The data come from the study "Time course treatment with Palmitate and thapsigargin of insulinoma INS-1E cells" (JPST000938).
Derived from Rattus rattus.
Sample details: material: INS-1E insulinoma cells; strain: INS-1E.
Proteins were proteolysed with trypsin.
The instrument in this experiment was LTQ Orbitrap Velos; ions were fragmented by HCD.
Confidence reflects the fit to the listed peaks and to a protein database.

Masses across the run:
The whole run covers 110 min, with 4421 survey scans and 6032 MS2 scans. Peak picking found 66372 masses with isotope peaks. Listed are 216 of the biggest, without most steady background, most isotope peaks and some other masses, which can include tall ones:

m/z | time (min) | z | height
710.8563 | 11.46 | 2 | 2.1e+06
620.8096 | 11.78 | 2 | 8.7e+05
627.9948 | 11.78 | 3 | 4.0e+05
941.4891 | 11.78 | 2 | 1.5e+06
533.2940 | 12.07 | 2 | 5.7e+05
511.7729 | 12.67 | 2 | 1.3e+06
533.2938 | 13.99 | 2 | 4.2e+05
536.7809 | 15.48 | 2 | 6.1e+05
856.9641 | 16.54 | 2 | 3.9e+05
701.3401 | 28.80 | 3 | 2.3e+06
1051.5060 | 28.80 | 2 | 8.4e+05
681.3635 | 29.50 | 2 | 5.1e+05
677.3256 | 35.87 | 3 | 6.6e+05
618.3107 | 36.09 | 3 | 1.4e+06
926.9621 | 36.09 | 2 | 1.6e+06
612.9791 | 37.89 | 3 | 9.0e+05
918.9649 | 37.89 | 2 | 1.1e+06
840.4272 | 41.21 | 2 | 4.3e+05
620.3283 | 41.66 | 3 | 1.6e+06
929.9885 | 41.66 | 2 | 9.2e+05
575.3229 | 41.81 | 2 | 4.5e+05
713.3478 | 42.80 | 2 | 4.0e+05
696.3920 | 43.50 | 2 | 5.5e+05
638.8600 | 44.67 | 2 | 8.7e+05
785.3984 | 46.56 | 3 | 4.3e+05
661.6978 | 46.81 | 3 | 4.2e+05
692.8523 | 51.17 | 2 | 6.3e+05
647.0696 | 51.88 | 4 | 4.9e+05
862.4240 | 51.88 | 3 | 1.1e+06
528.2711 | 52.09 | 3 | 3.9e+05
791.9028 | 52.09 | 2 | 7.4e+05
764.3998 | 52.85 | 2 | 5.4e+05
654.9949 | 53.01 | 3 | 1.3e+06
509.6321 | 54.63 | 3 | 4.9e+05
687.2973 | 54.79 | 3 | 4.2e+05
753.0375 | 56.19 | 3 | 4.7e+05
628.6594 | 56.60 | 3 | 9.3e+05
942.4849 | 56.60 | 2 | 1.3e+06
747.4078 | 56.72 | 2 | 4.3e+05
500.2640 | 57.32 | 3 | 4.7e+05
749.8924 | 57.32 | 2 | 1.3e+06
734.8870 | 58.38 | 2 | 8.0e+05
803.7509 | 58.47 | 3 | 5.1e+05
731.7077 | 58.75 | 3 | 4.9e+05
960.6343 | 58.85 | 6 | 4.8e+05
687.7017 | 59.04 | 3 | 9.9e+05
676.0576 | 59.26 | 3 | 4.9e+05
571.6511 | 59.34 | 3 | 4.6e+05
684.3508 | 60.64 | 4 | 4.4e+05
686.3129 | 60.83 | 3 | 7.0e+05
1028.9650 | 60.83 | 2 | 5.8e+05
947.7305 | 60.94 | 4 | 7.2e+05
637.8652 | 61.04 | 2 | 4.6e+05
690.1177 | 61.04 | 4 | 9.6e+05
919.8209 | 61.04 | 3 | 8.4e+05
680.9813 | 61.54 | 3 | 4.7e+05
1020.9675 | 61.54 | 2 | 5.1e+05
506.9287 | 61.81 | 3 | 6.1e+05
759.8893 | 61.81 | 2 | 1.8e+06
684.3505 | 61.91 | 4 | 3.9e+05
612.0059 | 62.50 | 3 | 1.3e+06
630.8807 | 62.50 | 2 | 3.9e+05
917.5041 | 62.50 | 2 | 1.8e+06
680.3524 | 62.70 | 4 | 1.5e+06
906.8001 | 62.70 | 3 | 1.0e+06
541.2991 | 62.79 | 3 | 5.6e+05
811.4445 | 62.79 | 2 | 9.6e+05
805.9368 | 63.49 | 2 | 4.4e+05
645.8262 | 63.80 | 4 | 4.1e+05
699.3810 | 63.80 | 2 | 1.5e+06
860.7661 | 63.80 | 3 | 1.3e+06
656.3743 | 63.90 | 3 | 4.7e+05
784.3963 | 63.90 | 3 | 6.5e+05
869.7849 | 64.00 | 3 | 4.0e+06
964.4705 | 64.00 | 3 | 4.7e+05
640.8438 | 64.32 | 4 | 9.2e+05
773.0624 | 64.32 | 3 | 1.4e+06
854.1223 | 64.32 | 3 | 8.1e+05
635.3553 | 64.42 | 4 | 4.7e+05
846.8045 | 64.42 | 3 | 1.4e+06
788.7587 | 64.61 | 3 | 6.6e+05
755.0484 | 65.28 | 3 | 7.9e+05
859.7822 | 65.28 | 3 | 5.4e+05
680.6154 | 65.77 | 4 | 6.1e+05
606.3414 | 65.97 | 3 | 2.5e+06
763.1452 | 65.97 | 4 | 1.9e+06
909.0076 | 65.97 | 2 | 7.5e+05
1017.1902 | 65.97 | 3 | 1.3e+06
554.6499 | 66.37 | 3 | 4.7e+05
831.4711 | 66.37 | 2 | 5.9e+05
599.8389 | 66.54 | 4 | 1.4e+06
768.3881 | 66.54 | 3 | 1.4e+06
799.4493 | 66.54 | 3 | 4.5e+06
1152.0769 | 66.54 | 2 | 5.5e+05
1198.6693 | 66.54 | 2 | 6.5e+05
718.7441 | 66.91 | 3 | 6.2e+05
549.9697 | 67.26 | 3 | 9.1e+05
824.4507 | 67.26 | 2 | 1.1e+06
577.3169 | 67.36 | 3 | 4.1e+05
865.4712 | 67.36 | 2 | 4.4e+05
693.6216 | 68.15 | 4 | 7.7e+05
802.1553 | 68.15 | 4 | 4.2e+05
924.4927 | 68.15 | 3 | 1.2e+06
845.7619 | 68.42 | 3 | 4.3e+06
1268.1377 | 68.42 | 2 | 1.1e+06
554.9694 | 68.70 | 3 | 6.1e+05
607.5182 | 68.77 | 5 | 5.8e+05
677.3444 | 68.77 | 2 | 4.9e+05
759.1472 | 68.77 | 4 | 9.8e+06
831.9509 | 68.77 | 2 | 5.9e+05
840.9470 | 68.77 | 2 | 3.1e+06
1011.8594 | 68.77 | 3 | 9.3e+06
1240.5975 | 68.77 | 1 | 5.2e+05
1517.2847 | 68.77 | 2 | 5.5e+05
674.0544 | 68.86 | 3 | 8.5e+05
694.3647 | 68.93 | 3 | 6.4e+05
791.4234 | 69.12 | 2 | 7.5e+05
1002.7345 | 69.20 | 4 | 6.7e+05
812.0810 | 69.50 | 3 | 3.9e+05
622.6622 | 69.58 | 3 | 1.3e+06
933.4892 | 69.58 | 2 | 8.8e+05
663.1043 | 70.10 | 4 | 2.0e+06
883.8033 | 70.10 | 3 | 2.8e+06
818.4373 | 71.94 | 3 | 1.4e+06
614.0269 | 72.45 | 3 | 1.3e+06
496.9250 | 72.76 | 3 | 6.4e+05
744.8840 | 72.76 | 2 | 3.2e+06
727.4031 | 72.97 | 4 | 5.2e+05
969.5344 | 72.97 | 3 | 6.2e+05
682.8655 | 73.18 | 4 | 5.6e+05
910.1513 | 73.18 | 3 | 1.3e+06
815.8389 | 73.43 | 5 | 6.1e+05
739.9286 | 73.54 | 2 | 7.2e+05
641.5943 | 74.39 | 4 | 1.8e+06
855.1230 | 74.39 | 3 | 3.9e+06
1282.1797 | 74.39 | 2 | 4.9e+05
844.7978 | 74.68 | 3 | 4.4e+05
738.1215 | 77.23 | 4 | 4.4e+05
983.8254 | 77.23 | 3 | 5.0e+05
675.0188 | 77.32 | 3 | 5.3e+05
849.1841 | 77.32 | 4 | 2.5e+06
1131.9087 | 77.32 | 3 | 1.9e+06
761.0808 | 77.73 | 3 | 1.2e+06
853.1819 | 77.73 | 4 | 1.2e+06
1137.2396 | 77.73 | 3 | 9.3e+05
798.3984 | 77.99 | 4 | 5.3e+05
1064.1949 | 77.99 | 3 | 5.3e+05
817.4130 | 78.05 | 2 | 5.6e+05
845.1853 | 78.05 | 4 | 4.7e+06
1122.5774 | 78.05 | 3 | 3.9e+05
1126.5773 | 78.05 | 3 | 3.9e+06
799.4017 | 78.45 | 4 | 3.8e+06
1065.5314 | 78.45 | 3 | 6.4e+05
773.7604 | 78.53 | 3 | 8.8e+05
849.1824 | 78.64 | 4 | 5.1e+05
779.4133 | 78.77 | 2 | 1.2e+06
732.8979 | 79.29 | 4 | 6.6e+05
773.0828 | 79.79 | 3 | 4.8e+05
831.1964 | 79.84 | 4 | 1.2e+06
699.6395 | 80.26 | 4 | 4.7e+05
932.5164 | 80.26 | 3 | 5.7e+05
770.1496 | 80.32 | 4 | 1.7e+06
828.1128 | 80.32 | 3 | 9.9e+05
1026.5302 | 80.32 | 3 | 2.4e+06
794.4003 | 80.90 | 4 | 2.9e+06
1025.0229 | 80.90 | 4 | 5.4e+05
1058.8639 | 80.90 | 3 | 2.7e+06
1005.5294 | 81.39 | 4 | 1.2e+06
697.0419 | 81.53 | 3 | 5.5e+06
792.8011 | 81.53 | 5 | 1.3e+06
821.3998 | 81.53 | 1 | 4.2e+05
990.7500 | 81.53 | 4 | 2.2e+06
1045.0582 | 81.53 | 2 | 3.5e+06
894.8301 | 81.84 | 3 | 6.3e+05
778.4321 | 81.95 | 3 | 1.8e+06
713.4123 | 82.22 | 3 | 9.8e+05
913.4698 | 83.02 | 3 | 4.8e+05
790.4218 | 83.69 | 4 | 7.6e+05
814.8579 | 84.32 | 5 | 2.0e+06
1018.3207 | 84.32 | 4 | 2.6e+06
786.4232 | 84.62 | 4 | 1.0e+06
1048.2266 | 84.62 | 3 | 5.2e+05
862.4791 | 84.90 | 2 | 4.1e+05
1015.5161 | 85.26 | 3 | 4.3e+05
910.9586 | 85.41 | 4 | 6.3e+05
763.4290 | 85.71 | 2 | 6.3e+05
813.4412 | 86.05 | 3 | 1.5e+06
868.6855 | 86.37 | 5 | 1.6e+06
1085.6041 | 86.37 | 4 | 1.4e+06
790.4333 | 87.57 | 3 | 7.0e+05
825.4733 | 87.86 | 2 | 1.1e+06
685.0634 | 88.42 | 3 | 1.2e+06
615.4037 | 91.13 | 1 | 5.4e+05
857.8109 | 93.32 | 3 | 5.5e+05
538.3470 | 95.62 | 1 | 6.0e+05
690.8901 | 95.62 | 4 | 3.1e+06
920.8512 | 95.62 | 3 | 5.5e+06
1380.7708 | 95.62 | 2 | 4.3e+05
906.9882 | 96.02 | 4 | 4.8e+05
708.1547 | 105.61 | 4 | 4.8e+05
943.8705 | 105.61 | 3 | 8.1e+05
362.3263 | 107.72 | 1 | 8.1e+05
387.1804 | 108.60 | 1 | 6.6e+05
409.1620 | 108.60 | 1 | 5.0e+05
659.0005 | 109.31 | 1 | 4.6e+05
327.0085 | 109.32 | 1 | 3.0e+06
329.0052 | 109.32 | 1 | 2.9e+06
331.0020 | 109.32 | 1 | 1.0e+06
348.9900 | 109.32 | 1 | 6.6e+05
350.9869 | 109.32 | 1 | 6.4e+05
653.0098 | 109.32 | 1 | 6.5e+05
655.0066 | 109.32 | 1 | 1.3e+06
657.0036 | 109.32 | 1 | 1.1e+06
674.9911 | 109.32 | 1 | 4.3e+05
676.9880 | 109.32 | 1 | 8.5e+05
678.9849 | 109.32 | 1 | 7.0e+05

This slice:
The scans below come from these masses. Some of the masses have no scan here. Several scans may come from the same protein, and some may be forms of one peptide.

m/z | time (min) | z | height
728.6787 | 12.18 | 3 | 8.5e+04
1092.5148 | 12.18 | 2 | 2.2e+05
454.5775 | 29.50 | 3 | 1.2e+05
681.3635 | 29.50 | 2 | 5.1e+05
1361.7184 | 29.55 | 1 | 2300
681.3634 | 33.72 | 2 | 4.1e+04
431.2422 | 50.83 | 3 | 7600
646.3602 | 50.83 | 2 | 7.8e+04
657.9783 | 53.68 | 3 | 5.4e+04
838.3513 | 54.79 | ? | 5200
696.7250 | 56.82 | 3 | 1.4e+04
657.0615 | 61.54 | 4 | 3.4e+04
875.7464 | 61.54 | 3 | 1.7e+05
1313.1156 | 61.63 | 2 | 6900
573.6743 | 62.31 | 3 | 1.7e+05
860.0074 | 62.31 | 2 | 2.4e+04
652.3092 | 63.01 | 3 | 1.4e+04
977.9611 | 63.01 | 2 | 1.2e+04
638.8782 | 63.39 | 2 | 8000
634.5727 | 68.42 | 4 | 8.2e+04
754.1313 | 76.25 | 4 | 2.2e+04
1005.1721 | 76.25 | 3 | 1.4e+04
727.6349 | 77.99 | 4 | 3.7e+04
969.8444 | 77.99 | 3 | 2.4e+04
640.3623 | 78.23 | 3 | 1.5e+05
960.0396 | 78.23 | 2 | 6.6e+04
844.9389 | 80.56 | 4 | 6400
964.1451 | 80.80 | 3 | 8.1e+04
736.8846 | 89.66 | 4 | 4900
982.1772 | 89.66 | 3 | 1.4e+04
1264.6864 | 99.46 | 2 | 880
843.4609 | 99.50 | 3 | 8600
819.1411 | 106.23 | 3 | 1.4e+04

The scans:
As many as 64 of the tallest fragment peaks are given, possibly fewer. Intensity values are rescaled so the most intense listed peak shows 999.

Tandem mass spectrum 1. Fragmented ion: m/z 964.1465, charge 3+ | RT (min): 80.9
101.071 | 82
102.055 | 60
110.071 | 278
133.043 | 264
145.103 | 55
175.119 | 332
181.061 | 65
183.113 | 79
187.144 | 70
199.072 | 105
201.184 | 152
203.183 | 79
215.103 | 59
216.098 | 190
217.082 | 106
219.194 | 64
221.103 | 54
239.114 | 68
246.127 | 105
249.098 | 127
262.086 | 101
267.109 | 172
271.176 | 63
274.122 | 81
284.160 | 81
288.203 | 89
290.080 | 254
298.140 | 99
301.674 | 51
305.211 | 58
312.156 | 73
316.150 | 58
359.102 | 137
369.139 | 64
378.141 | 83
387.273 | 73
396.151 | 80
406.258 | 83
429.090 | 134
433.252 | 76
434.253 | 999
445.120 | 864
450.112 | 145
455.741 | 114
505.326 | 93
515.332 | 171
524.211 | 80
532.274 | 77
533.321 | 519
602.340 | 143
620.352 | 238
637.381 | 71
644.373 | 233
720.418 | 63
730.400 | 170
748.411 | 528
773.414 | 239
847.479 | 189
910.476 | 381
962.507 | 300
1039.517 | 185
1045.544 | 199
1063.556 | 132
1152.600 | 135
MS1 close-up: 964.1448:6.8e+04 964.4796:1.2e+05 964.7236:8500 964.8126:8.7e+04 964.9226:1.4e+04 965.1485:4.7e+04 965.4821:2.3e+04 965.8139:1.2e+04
Call: (+304.21)-EVSQVDTIC(+57.02)EC(+57.02)LLEHEEQVLR
Estimated confidence: confident, 99%
Lower-ranked matches: none found
From: Nuclear pore complex protein Nup133 (Nup133, D3Z8B2, Rattus norvegicus)
Interpreted peaks: b1 = 434.253; b4 = 748.411; b2 = 533.321; y7 = 910.476; y1 = 175.119; b6 = 962.507; imm. H = 110.071; imm. C(cam) = 133.043; int C(+57.02)E = 290.080; y6 = 773.414; b3 = 620.352; y5 = 644.373; b7-18 = 1045.544; int SQ = 216.098; b5 = 847.479; y8 = 1039.517; int EH = 267.109; y4 = 515.332; b4-18 = 730.400; int C(+57.02)EC(+57.02) = 450.112; b3-18 = 602.340; y9 = 1152.600; b7 = 1063.556; int EH-18 = 249.098; y7^2 = 455.741; int DT = 217.082; int DT-18 = 199.072; int IC(+57.02)-28 = 246.127; int C(+57.02)E-28 = 262.086; int VDT-18 = 298.140; a2 = 505.326; y2 = 288.203; int EHE-18 = 378.141; a1 = 406.258; imm. Q = 101.071; int IC(+57.02) = 274.122; int EHE = 396.151; int HEEQ = 524.211; y3 = 387.273; int EH-28 = 239.114; y2-17 = 271.176; a4 = 720.418; imm. E = 102.055; int VD = 215.103; intact tag = 305.211; int VDT = 316.150

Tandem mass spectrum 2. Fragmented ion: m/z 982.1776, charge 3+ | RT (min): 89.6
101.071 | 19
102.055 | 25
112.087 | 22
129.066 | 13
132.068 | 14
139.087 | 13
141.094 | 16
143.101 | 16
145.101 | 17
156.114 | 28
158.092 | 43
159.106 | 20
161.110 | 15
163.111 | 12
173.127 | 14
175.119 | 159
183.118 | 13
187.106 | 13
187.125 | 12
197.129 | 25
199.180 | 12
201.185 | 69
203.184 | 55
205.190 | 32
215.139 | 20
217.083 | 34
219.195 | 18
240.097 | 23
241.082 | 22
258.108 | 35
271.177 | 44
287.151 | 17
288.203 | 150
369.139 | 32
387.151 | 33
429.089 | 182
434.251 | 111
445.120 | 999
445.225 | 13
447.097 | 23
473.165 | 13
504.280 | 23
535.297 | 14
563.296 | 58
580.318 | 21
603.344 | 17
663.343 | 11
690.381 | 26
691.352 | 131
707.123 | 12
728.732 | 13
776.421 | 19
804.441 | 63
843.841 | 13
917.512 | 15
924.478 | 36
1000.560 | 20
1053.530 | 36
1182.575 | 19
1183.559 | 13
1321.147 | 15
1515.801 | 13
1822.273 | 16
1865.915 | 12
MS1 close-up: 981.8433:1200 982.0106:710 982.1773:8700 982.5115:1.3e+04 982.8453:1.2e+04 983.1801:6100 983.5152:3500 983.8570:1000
Call: (+304.21)-EEQIITVFRDNLEESFSVSELR
Estimated confidence: confident, 99%
Lower-ranked matches: none found
From: Endoribonuclease LACTB2 (Lactb2, Q561R9, Rattus norvegicus)
Interpreted peaks: y1 = 175.119; y2 = 288.203; b3 = 691.352; b1 = 434.251; b4 = 804.441; b2 = 563.296; y2-17 = 271.177; y1-17 = 158.092; y8 = 924.478; y9 = 1053.530; y6 = 690.381; imm. E = 102.055; y4 = 504.280; imm. R-17 = 112.087; b6-18 = 1000.560; y10 = 1182.575; imm. Q = 101.071; y5 = 603.344; b5 = 917.512; a2 = 535.297; y10+i = 1183.559; a3 = 663.343

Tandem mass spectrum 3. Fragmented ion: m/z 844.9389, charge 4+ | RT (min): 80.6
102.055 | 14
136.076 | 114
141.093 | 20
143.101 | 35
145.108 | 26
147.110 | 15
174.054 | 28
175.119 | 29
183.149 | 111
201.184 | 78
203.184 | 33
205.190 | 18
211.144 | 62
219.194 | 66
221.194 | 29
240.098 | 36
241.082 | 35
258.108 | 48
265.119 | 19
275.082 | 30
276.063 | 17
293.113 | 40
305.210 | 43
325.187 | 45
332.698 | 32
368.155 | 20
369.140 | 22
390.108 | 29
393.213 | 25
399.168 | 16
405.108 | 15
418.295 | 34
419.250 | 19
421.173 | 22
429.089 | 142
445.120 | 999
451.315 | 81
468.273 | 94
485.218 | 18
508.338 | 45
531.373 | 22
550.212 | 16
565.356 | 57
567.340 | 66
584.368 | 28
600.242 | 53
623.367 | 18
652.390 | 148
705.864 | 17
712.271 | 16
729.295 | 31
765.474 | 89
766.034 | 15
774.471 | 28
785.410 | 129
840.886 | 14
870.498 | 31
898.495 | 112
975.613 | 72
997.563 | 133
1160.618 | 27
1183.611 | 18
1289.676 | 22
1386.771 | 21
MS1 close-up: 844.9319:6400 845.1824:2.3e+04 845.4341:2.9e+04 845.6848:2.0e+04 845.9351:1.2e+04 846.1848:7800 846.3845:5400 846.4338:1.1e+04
Call: no peptide assigned

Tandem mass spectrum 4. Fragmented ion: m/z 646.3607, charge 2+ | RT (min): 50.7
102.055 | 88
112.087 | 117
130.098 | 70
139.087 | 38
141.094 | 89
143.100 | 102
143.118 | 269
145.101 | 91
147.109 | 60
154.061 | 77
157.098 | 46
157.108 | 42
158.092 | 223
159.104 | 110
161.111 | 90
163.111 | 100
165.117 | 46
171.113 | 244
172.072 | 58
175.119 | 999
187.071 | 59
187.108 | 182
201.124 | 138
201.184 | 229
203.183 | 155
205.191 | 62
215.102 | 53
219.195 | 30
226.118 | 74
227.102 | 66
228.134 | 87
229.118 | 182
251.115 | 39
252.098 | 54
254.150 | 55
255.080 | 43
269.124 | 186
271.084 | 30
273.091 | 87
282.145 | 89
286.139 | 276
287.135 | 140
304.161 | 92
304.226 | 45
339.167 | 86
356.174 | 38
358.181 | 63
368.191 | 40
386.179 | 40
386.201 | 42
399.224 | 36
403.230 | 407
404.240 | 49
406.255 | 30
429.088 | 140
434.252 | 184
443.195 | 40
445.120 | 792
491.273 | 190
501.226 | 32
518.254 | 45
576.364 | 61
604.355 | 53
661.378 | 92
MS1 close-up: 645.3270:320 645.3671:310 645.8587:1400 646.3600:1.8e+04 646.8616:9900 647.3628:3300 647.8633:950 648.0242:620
Call: (+304.21)-EGLGLDVER
Estimated confidence: confident, 99%
Lower-ranked matches: none found
From: NF-kappa-B-repressing factor (Nkrf, A0A0U1RRZ3, Rattus norvegicus)
Interpreted peaks: y1 = 175.119; y3 = 403.230; int GLD = 286.139; y1-17 = 158.092; b2 = 491.273; b1 = 434.252; y2-17 = 287.135; imm. R-17 = 112.087; b4 = 661.378; y2 = 304.161; imm. E = 102.055; int GLG = 228.134; a3 = 576.364; b3 = 604.355; y3+i = 404.240; y4 = 518.254; y1-18 = 157.108; y3-17 = 386.201; y4-17^2 = 251.115; int LGLD = 399.224; y4-17 = 501.226; a1 = 406.255

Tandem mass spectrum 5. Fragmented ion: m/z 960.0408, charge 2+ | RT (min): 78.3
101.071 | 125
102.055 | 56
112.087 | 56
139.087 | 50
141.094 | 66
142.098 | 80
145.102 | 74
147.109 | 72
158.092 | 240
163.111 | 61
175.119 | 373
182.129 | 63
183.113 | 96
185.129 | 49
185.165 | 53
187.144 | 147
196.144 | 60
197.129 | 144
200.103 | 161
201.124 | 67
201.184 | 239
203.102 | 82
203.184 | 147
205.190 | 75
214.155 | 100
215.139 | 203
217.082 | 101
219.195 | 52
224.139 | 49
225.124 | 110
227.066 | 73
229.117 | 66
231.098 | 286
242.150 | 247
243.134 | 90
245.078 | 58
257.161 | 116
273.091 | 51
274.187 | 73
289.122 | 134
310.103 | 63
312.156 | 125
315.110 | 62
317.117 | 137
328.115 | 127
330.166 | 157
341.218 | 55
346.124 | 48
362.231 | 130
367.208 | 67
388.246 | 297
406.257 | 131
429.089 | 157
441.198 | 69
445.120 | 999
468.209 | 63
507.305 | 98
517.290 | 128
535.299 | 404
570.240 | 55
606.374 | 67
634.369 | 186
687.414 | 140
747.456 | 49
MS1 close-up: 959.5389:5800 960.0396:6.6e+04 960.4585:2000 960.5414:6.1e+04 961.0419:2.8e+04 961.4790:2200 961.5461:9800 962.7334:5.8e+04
Call: (+304.21)-TEVIQLEDTLAQVR
Estimated confidence: confident, 99%
Lower-ranked matches: none found
From: E3 ubiquitin-protein ligase BRE1B (Rnf40, Q8CJB9, Rattus norvegicus)
Interpreted peaks: b2 = 535.299; y1 = 175.119; y1-17 = 158.092; b3 = 634.369; int DTL = 330.166; y6 = 687.414; b1 = 406.257; b2-18 = 517.290; int EDT-18 = 328.115; int DTL-18 = 312.156; imm. Q = 101.071; y2-17 = 257.161; a2 = 507.305; y2 = 274.187; a3 = 606.374; imm. E = 102.055; imm. R-17 = 112.087; int VIQ = 341.218; b4 = 747.456; int EDT = 346.124

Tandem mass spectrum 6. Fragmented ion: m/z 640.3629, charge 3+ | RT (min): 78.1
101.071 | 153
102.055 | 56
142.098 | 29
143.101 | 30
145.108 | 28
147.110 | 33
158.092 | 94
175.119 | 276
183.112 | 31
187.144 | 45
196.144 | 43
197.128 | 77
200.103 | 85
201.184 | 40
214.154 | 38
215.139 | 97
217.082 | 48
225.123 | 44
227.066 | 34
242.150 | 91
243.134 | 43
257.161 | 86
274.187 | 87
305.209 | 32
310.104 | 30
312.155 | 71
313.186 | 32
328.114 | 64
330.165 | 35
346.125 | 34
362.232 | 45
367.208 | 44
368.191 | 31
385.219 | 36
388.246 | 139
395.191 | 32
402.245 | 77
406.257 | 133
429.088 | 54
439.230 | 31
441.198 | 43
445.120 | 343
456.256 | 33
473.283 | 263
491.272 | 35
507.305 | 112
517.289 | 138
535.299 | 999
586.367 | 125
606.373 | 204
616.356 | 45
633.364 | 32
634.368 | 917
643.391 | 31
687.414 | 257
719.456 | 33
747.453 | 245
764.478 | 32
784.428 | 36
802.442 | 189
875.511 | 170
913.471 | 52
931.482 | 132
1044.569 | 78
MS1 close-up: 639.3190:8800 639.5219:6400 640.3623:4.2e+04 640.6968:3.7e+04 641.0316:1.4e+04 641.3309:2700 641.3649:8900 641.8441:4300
The same neutral mass as scan 5, in a different charge state and at about the same time. Recurring here: scan 5's b1, b2, b3, b4, y1, y2 and y6.
Call: (+304.21)-TEVIQLEDTLAQVR
Estimated confidence: confident, 99%
Lower-ranked matches: none found
From: E3 ubiquitin-protein ligase BRE1B (Rnf40, Q8CJB9, Rattus norvegicus)
Interpreted peaks: b2 = 535.299; b3 = 634.368; y1 = 175.119; y4 = 473.283; y6 = 687.414; b4 = 747.453; a3 = 606.373; y7 = 802.442; b5 = 875.511; imm. Q = 101.071; b2-18 = 517.289; b1 = 406.257; y8 = 931.482; y5 = 586.367; a2 = 507.305; int TL = 215.139; y1-17 = 158.092; int IQ = 242.150; y2 = 274.187; y2-17 = 257.161; int AQ = 200.103; y9 = 1044.569; int TL-18 = 197.128; y3 = 402.245; int DTL-18 = 312.155; int EDT-18 = 328.114; imm. E = 102.055; y8-18 = 913.471; int DT = 217.082; b3-18 = 616.356; int TL-28 = 187.144; int LE-18 = 225.123; int LE = 243.134; int IQ-28 = 214.154; y7-18 = 784.428; y3-17 = 385.219; int DTL = 330.165; int EDT = 346.125; y4-17 = 456.256; a4 = 719.456; intact tag = 305.209; int LAQ = 313.186

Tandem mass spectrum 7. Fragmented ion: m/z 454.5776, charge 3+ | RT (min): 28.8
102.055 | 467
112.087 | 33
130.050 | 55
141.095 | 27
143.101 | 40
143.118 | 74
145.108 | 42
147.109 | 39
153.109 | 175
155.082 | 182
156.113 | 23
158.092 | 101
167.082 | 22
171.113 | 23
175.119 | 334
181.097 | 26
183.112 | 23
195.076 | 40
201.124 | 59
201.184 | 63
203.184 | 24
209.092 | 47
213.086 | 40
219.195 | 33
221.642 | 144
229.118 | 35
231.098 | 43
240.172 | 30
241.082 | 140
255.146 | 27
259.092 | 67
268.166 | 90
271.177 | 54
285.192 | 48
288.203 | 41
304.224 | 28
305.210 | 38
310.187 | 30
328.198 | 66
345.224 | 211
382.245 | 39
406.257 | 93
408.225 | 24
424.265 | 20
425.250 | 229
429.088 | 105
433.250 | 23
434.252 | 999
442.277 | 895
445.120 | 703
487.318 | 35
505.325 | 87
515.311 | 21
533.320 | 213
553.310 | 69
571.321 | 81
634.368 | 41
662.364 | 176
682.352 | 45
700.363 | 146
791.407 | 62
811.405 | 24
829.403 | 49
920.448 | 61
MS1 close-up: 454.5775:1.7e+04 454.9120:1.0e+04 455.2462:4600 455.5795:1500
Call: (+304.21)-EVEEEPGLR
Estimated confidence: confident, 99%
Lower-ranked matches: none found
From: Hypoxia up-regulated protein 1 (Hyou1, Q63617, Rattus norvegicus)
Interpreted peaks: b1 = 434.252; y4 = 442.277; imm. E = 102.055; y1 = 175.119; y4-17 = 425.250; b2 = 533.320; y3 = 345.224; int PG = 155.082; b3 = 662.364; y6 = 700.363; y4^2 = 221.642; int EE-18 = 241.082; y1-17 = 158.092; a1 = 406.257; int PGL = 268.166; a2 = 505.325; y5 = 571.321; int GL-28 = 143.118; y5-18 = 553.310; int EE = 259.092; y3-17 = 328.198; b4 = 791.407; b5 = 920.448; int VE-28 = 201.124; y2-17 = 271.177; y7 = 829.403; y6-18 = 682.352; int EE-28 = 231.098; y2 = 288.203; a3 = 634.368; intact tag = 305.210; int VE = 229.118; imm. R-17 = 112.087; int GL = 171.113; b2-18 = 515.311; y4-18 = 424.265

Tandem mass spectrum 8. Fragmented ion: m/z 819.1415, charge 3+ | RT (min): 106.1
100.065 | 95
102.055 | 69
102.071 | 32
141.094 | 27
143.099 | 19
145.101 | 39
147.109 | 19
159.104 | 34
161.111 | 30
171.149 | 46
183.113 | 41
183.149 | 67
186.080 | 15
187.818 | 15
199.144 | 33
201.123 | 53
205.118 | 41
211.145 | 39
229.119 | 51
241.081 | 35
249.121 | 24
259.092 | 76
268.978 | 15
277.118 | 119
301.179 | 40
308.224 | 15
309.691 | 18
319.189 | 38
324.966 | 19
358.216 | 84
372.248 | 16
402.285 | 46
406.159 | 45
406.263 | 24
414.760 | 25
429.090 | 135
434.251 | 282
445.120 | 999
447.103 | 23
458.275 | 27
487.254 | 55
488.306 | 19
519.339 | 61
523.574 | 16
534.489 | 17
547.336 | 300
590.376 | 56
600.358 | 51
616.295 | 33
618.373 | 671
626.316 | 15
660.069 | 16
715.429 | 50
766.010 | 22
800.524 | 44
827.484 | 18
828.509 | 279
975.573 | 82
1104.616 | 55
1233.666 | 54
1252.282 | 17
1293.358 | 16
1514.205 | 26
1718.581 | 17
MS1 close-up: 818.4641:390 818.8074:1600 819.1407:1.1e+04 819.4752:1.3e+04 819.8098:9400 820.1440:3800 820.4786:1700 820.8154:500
Call: unknown

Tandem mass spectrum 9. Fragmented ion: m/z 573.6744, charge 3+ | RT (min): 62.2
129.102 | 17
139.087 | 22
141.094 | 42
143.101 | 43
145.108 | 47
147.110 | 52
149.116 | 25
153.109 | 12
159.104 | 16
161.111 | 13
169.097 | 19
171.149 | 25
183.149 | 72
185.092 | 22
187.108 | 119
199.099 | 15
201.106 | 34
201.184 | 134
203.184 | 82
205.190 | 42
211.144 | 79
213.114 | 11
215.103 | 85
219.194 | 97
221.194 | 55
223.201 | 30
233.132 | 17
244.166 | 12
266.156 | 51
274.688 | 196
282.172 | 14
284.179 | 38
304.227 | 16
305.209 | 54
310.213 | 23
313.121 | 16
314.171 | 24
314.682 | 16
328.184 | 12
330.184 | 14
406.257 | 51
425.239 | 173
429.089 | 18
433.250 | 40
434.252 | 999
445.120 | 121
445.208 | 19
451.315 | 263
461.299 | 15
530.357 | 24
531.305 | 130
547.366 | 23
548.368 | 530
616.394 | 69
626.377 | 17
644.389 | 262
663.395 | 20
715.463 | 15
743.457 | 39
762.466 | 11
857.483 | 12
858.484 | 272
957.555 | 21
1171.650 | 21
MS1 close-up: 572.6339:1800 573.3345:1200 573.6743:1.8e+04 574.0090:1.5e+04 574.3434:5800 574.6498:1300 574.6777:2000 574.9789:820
Call: (+304.21)-EPLVDVVDPK(+304.21)
Estimated confidence: confident, 99%
Lower-ranked matches: none found
From: Protein arginine N-methyltransferase 1 (Prmt1, Q63009, Rattus norvegicus)
Interpreted peaks: b1 = 434.252; y2 = 548.368; b5 = 858.484; y1 = 451.315; b3 = 644.389; y2^2 = 274.688; int PLVD = 425.239; b2 = 531.305; int VD-28 = 187.108; int VD = 215.103; int PL = 211.144; int PL-28 = 183.149; a3 = 616.394; intact tag = 305.209; a1 = 406.257; b4 = 743.457; y2-18 = 530.357; int VDV = 314.171; int PLV = 310.213; b6 = 957.555; b8 = 1171.650; y3 = 663.395; b3-18 = 626.377; a4 = 715.463; int LVD = 328.184; y4 = 762.466

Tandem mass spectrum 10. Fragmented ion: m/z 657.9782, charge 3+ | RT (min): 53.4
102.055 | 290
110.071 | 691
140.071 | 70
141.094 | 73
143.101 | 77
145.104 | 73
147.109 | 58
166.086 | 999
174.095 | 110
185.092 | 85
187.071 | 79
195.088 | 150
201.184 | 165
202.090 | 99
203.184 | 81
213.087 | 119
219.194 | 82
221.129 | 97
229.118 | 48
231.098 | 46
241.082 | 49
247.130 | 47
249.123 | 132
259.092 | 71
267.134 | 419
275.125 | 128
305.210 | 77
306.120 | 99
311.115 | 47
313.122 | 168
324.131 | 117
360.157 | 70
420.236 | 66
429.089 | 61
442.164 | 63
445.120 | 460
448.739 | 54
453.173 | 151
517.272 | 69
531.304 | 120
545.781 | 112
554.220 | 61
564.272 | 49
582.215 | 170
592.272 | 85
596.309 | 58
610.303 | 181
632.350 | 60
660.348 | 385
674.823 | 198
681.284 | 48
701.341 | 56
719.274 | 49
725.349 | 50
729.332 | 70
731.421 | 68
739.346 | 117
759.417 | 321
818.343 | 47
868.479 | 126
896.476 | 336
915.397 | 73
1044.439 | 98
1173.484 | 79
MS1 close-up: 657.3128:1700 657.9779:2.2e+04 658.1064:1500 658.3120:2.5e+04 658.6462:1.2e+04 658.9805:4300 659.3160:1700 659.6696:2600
Call: (+304.21)-PEEVHHGEEEVETF
Estimated confidence: confident, 99%
Lower-ranked matches: none found
From: Heat shock protein HSP 90-beta (Hsp90ab1, P34058, Rattus norvegicus)
Interpreted peaks: y1 = 166.086; imm. H = 110.071; y2 = 267.134; b3 = 660.348; b5 = 896.476; b4 = 759.417; imm. E = 102.055; b9^2 = 674.823; b8^2 = 610.303; int HGEE = 453.173; int HG = 195.088; y2-18 = 249.123; int HH = 275.125; a5 = 868.479; b2 = 531.304; int ET-18 = 213.087; int HGE = 324.131; b10^2 = 739.346; b7^2 = 545.781; int HGE-18 = 306.120; int GE = 187.071; intact tag = 305.210; int EE = 259.092; b6^2 = 517.272; a4 = 731.421; a3 = 632.350; b5^2 = 448.739; int EE-18 = 241.082; int EV = 229.118; int HH-28 = 247.130; int ET = 231.098

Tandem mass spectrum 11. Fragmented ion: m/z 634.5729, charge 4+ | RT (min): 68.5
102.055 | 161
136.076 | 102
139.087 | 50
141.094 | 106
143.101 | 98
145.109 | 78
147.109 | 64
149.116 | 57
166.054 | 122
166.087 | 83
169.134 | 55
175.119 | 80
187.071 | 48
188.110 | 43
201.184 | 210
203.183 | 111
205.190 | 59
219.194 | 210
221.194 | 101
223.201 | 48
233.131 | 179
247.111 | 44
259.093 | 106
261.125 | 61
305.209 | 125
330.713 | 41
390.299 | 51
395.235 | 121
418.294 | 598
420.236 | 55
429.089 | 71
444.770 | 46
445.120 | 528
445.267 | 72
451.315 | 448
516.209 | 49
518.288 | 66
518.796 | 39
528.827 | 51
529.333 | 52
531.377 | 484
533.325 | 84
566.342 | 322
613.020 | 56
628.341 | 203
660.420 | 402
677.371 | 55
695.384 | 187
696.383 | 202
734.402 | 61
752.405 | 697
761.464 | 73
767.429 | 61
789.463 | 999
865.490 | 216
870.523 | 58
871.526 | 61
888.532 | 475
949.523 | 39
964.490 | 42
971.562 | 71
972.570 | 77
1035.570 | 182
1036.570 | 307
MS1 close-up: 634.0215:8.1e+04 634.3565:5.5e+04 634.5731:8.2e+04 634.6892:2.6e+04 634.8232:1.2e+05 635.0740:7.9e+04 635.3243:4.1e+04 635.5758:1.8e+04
Call: unassigned
Part of the spectrum fits: (+304.21)-LIEEVM(+15.99)IGEDK(+304.21) (3+), giving y1 = 451.315; b2 = 531.377; y2 = 566.342; b3 = 660.420; y3 = 695.384; y4 = 752.405; b4 = 789.463; y5 = 865.490; b5 = 888.532; b6 = 1035.570

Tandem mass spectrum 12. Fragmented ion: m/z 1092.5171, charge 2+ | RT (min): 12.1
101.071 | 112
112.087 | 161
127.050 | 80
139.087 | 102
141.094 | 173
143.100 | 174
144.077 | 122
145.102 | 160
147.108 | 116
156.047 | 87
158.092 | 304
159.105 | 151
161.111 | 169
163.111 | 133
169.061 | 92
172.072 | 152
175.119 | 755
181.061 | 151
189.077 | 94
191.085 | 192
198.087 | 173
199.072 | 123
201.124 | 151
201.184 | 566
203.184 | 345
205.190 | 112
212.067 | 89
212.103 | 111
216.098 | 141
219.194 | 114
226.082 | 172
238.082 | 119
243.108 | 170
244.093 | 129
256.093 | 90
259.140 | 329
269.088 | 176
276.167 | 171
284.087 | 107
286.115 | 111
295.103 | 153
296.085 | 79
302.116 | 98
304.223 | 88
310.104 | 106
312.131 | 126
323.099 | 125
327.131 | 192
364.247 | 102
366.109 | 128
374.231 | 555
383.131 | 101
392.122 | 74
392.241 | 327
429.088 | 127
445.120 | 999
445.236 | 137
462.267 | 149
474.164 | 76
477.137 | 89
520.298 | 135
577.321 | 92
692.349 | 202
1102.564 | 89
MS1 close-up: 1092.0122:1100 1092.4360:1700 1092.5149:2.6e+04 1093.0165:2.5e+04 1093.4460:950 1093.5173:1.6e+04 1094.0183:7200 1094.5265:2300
Call: (+304.21)-SQGDM(+15.99)QDLNGNNQSVTR
Estimated confidence: confident, 99%
Lower-ranked matches: none found
From: Signal transducer and activator of transcription 3 (Stat3, P52631, Rattus norvegicus)
Interpreted peaks: y1 = 175.119; y2-17 = 259.140; b1 = 392.241; y1-17 = 158.092; b4 = 692.349; y2 = 276.167; imm. R-17 = 112.087; y4 = 462.267; y4-17 = 445.236; b2 = 520.298; imm. Q = 101.071; int NGN = 286.115; a1 = 364.247; b3 = 577.321; y10 = 1102.564

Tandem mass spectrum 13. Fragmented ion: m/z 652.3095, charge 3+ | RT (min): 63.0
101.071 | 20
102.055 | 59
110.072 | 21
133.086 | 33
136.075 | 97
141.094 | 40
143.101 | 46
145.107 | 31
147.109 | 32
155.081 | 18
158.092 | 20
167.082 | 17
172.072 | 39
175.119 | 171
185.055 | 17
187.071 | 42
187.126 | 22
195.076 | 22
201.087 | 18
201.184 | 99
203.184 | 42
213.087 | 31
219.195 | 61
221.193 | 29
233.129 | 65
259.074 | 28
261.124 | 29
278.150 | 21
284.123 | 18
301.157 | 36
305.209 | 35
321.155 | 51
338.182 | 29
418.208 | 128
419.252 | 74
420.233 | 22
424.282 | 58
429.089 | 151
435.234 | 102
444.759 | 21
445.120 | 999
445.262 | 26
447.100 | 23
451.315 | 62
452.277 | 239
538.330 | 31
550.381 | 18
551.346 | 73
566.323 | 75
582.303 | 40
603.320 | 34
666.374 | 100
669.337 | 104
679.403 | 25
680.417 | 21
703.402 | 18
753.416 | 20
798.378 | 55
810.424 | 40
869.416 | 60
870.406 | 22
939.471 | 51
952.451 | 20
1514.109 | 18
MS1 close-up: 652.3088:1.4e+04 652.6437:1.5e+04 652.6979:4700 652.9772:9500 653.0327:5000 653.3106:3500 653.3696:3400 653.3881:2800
Call: (+304.21)-FVDSGEM(+15.99)AESFPYR
Estimated confidence: fairly confident, 95%
Lower-ranked matches: (+304.21)-FVDSGEMSESFPYR, doubtful, 5%
The evidence is split between these peptides.
From: histone acetyltransferase (Ep300, A0ABK0LGW0, Rattus norvegicus)
Interpreted peaks (top candidate): b1 = 452.277; y1 = 175.119; y3-17 = 418.208; y5 = 669.337; y3 = 435.234; b3 = 666.374; imm. Y = 136.075; b2 = 551.346; y7 = 869.416; imm. E = 102.055; a1 = 424.282; y6 = 798.378; y2-17 = 321.155; b6 = 939.471; b5 = 810.424; y4 = 582.303; intact tag = 305.209; y2 = 338.182; y7+i = 870.406; y8-64 = 952.451; y1-17 = 158.092; b4 = 753.416

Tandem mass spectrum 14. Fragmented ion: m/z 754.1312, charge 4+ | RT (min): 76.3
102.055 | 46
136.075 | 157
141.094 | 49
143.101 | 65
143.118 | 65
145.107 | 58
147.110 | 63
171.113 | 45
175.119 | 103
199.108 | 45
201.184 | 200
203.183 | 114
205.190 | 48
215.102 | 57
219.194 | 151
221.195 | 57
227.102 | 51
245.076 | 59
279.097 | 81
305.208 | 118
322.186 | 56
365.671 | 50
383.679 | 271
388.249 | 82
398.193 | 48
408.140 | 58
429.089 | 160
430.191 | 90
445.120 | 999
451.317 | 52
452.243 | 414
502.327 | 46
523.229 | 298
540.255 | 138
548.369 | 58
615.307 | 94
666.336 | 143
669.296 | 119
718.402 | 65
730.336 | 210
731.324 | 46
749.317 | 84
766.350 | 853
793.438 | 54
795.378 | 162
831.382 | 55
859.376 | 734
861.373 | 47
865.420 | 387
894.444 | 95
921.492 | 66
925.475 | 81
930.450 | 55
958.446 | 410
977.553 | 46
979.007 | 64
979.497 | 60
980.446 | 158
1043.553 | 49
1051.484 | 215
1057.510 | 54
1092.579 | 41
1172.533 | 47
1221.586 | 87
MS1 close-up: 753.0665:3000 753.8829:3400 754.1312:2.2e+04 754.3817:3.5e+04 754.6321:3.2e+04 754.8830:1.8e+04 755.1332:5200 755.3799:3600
Call: (+304.21)-M(+15.99)YDEVVDTSK(+304.21)GIADVPEW(+31.99)FR
Estimated confidence: fairly confident, 90%
Lower-ranked matches: none found
From: Acetoacetyl-CoA synthetase (Aacs, Q9JMI1, Rattus norvegicus)
Interpreted peaks: y5 = 766.350; b4 = 859.376; b1 = 452.243; b5 = 958.446; y6 = 865.420; y3-17 = 523.229; y5^2 = 383.679; y8 = 1051.484; b3 = 730.336; b4-64 = 795.378; y7 = 980.446; imm. Y = 136.075; b3-64 = 666.336; y3 = 540.255; y4 = 669.296; intact tag = 305.208; y1 = 175.119; b5-64 = 894.444; b2 = 615.307; y10 = 1221.586; y5-17 = 749.317; int YD = 279.097; b11^2 = 925.475; y13^2 = 921.492; int GI-28 = 143.118; y14^2 = 979.007; y14^2+i = 979.497; int DE = 245.076; int YDE = 408.140; int VD = 215.102; y2 = 322.186; a5 = 930.450; a4 = 831.382; b6 = 1057.510; int PE = 227.102; b7 = 1172.533; imm. E = 102.055; int GI = 171.113; int PE-28 = 199.108

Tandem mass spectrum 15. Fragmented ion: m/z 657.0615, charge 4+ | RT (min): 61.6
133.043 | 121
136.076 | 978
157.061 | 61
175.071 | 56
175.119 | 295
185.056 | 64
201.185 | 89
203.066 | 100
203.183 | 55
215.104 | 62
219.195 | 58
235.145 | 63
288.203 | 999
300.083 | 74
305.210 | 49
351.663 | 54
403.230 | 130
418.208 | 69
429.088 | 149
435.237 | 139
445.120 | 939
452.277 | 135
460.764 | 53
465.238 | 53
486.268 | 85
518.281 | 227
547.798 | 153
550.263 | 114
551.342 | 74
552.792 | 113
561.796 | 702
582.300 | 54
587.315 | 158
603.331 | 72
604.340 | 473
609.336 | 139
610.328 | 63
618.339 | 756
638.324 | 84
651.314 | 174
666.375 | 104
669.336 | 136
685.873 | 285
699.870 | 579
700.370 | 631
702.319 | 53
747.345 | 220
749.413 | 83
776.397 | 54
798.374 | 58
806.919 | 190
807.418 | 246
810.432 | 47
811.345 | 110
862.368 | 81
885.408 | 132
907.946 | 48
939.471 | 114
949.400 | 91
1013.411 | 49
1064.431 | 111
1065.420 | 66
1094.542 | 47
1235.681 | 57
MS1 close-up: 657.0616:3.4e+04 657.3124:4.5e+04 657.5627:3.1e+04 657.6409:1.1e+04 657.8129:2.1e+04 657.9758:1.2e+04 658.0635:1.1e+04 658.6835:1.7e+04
Call: (+304.21)-C(+57.02)SVIRDSLYVDSDC(+57.02)TM(+15.99)DIR
Estimated confidence: confident, 99%
Lower-ranked matches: none found
From: Profilin-2 (Pfn2, Q9EPC6, Rattus norvegicus)
Interpreted peaks: y2 = 288.203; imm. Y = 136.076; b8^2 = 618.339; b7^2 = 561.796; b9^2+i = 700.370; b9^2 = 699.870; y1 = 175.119; b11^2+i = 807.418; b6^2 = 518.281; y6-64 = 747.345; b11^2 = 806.919; y5 = 651.314; y5-64 = 587.315; b8-18^2 = 609.336; y3 = 403.230; imm. C(cam) = 133.043; y4 = 550.263; b7-18^2 = 552.792; y9-64 = 1064.431; y6 = 811.345; int DS = 203.066; y8-64 = 949.400; y4-64 = 486.268; b10^2 = 749.413; y7-64 = 862.368; y9-64+i = 1065.420; int DS-18 = 185.056; int VD = 215.104; b8 = 1235.681; int DS-28 = 175.071; b5^2 = 460.764; b1 = 465.238; intact tag = 305.210; y8 = 1013.411; b13^2 = 907.946

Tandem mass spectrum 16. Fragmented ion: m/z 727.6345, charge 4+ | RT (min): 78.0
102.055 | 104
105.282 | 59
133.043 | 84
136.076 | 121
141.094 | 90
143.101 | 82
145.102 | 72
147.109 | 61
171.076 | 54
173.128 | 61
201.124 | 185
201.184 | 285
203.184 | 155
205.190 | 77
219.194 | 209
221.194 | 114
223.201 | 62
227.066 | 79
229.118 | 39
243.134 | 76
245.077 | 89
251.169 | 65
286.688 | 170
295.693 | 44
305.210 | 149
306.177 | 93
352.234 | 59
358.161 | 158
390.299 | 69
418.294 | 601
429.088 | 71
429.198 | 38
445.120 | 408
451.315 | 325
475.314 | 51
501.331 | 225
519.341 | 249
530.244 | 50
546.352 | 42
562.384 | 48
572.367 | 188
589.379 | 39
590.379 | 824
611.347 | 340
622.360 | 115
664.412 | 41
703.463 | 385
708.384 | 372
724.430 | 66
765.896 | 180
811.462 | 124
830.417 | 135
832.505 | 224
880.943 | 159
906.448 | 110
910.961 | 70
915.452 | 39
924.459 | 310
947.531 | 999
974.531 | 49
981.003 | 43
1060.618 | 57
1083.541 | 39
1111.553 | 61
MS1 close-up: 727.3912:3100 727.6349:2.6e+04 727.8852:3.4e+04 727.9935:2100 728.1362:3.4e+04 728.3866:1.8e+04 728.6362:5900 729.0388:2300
Call: (+304.21)-ITALEDISTEDGDRLYSLC(+57.02)K(+304.21)
Estimated confidence: confident, 99%
Lower-ranked matches: none found
From: Centromere/kinetochore protein zw10 homolog (Zw10, Q4V8C2, Rattus norvegicus)
Interpreted peaks: b6 = 947.531; b3 = 590.379; b1 = 418.294; b4 = 703.463; y9^2 = 708.384; y2 = 611.347; y1 = 451.315; y13^2 = 924.459; b2 = 519.341; b2-18 = 501.331; b5 = 832.505; b3-18 = 572.367; int IS = 201.124; y10^2 = 765.896; y12^2 = 880.943; int LED = 358.161; intact tag = 305.210; y11^2 = 830.417; y4 = 811.462; imm. Y = 136.076; y7^2 = 622.360; imm. E = 102.055; y2^2 = 306.177; int ED = 245.077; imm. C(cam) = 133.043; int ED-18 = 227.066; int LE = 243.134; b14^2 = 910.961; a1 = 390.299; y3 = 724.430; int IS-28 = 173.128; b7 = 1060.618; y5 = 974.531; a3 = 562.384; y14^2 = 981.003; b17-18^2 = 1083.541; int DI = 229.118; y13-18^2 = 915.452; int ALED = 429.198

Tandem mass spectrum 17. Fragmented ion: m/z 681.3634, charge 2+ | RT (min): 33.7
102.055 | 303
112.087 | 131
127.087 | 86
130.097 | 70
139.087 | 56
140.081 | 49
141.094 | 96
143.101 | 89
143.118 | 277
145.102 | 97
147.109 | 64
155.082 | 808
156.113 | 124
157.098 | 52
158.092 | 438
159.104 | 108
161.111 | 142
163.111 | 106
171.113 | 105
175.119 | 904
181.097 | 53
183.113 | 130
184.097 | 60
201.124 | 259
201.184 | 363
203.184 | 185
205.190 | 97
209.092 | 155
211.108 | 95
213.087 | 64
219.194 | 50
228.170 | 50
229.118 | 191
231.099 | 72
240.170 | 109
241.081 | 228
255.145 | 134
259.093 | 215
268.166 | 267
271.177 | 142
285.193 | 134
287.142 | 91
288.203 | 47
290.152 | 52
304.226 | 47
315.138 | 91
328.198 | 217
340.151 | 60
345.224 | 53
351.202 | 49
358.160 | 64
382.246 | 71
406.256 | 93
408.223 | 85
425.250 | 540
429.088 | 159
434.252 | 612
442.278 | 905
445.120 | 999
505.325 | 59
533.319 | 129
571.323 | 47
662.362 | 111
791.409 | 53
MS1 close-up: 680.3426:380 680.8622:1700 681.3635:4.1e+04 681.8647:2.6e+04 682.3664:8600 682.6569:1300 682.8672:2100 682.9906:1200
The same neutral mass as scan 7, at another charge, but 5 min later. The peaks in common include scan 7's b2, b3, b4, y1, y2, y3, y4 and y5.
Call: (+304.21)-EVEEEPGLR
Estimated confidence: confident, 99%
Lower-ranked matches: none found
From: Hypoxia up-regulated protein 1 (Hyou1, Q63617, Rattus norvegicus)
Interpreted peaks: y4 = 442.278; y1 = 175.119; b1 = 434.252; y4-17 = 425.250; y1-17 = 158.092; imm. E = 102.055; int PGL = 268.166; y3-17 = 328.198; y2-17 = 271.177; imm. R-17 = 112.087; b2 = 533.319; b3 = 662.362; a1 = 406.256; int VEE = 358.160; int VEE-18 = 340.151; a2 = 505.325; b4 = 791.409; y3 = 345.224; y5 = 571.323; y2 = 288.203

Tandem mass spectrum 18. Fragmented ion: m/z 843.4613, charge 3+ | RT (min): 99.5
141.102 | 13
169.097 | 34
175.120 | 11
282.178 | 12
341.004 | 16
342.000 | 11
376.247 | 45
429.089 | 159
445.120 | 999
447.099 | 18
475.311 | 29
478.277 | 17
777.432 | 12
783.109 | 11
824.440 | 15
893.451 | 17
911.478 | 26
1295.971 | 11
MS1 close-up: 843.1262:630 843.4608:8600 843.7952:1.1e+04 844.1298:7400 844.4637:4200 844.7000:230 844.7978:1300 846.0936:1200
Call: (+304.21)-AVFSDSLVPALEAFGLEGVFR
Estimated confidence: fairly confident, 90%
Lower-ranked matches: none found
From: 2',5'-phosphodiesterase 12 (Pde12, Q6AXQ5, Rattus norvegicus)
Interpreted peaks: b1 = 376.247; b2 = 475.311; b6 = 911.478; y4 = 478.277; b6-18 = 893.451; b5 = 824.440; y7 = 777.432; y1 = 175.120

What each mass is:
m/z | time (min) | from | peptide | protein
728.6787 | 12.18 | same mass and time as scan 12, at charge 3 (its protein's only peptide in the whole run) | (+304.21)-SQGDM(+15.99)QDLNGNNQSVTR | Stat3 (rests on one peptide)
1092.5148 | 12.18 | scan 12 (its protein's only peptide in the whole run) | (+304.21)-SQGDM(+15.99)QDLNGNNQSVTR | Stat3 (rests on one peptide)
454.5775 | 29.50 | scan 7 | (+304.21)-EVEEEPGLR | Hyou1
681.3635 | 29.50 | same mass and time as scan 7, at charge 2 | (+304.21)-EVEEEPGLR | Hyou1
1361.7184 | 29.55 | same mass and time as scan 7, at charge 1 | (+304.21)-EVEEEPGLR | Hyou1
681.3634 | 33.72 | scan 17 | (+304.21)-EVEEEPGLR | Hyou1
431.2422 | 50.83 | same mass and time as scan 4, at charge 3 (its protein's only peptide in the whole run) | (+304.21)-EGLGLDVER | Nkrf (rests on one peptide)
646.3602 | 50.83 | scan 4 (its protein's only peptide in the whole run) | (+304.21)-EGLGLDVER | Nkrf (rests on one peptide)
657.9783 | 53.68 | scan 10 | (+304.21)-PEEVHHGEEEVETF | Hsp90ab1
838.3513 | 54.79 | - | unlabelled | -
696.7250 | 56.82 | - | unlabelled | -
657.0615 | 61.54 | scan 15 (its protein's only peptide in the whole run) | (+304.21)-C(+57.02)SVIRDSLYVDSDC(+57.02)TM(+15.99)DIR | Pfn2 (rests on one peptide)
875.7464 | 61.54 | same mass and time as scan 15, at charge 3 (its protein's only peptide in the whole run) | (+304.21)-C(+57.02)SVIRDSLYVDSDC(+57.02)TM(+15.99)DIR | Pfn2 (rests on one peptide)
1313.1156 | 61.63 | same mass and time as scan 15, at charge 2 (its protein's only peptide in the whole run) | (+304.21)-C(+57.02)SVIRDSLYVDSDC(+57.02)TM(+15.99)DIR | Pfn2 (rests on one peptide)
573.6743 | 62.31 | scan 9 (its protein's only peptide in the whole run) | (+304.21)-EPLVDVVDPK(+304.21) | Prmt1 (rests on one peptide)
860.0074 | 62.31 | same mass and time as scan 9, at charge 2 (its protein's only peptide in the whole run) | (+304.21)-EPLVDVVDPK(+304.21) | Prmt1 (rests on one peptide)
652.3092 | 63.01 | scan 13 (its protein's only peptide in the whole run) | (+304.21)-FVDSGEM(+15.99)AESFPYR | Ep300 (rests on one peptide)
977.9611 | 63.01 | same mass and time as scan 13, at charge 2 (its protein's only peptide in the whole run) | (+304.21)-FVDSGEM(+15.99)AESFPYR | Ep300 (rests on one peptide)
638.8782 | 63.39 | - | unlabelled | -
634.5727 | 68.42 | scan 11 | unlabelled | -
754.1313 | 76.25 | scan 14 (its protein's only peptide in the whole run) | (+304.21)-M(+15.99)YDEVVDTSK(+304.21)GIADVPEW(+31.99)FR | Aacs (rests on one peptide)
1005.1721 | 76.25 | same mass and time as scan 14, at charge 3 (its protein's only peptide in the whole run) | (+304.21)-M(+15.99)YDEVVDTSK(+304.21)GIADVPEW(+31.99)FR | Aacs (rests on one peptide)
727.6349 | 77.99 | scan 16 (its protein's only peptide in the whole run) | (+304.21)-ITALEDISTEDGDRLYSLC(+57.02)K(+304.21) | Zw10 (rests on one peptide)
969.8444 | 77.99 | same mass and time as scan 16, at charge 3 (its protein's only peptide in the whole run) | (+304.21)-ITALEDISTEDGDRLYSLC(+57.02)K(+304.21) | Zw10 (rests on one peptide)
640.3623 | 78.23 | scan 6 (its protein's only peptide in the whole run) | (+304.21)-TEVIQLEDTLAQVR | Rnf40 (rests on one peptide)
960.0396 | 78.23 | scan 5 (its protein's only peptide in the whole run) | (+304.21)-TEVIQLEDTLAQVR | Rnf40 (rests on one peptide)
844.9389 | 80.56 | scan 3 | unlabelled | -
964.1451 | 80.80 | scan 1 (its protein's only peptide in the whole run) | (+304.21)-EVSQVDTIC(+57.02)EC(+57.02)LLEHEEQVLR | Nup133 (rests on one peptide)
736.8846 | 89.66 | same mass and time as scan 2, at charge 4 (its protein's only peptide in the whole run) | (+304.21)-EEQIITVFRDNLEESFSVSELR | Lactb2 (rests on one peptide)
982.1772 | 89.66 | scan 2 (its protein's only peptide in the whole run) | (+304.21)-EEQIITVFRDNLEESFSVSELR | Lactb2 (rests on one peptide)
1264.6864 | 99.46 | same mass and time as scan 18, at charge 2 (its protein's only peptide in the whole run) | (+304.21)-AVFSDSLVPALEAFGLEGVFR | Pde12 (rests on one peptide)
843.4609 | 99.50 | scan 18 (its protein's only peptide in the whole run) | (+304.21)-AVFSDSLVPALEAFGLEGVFR | Pde12 (rests on one peptide)
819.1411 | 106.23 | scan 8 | unlabelled | -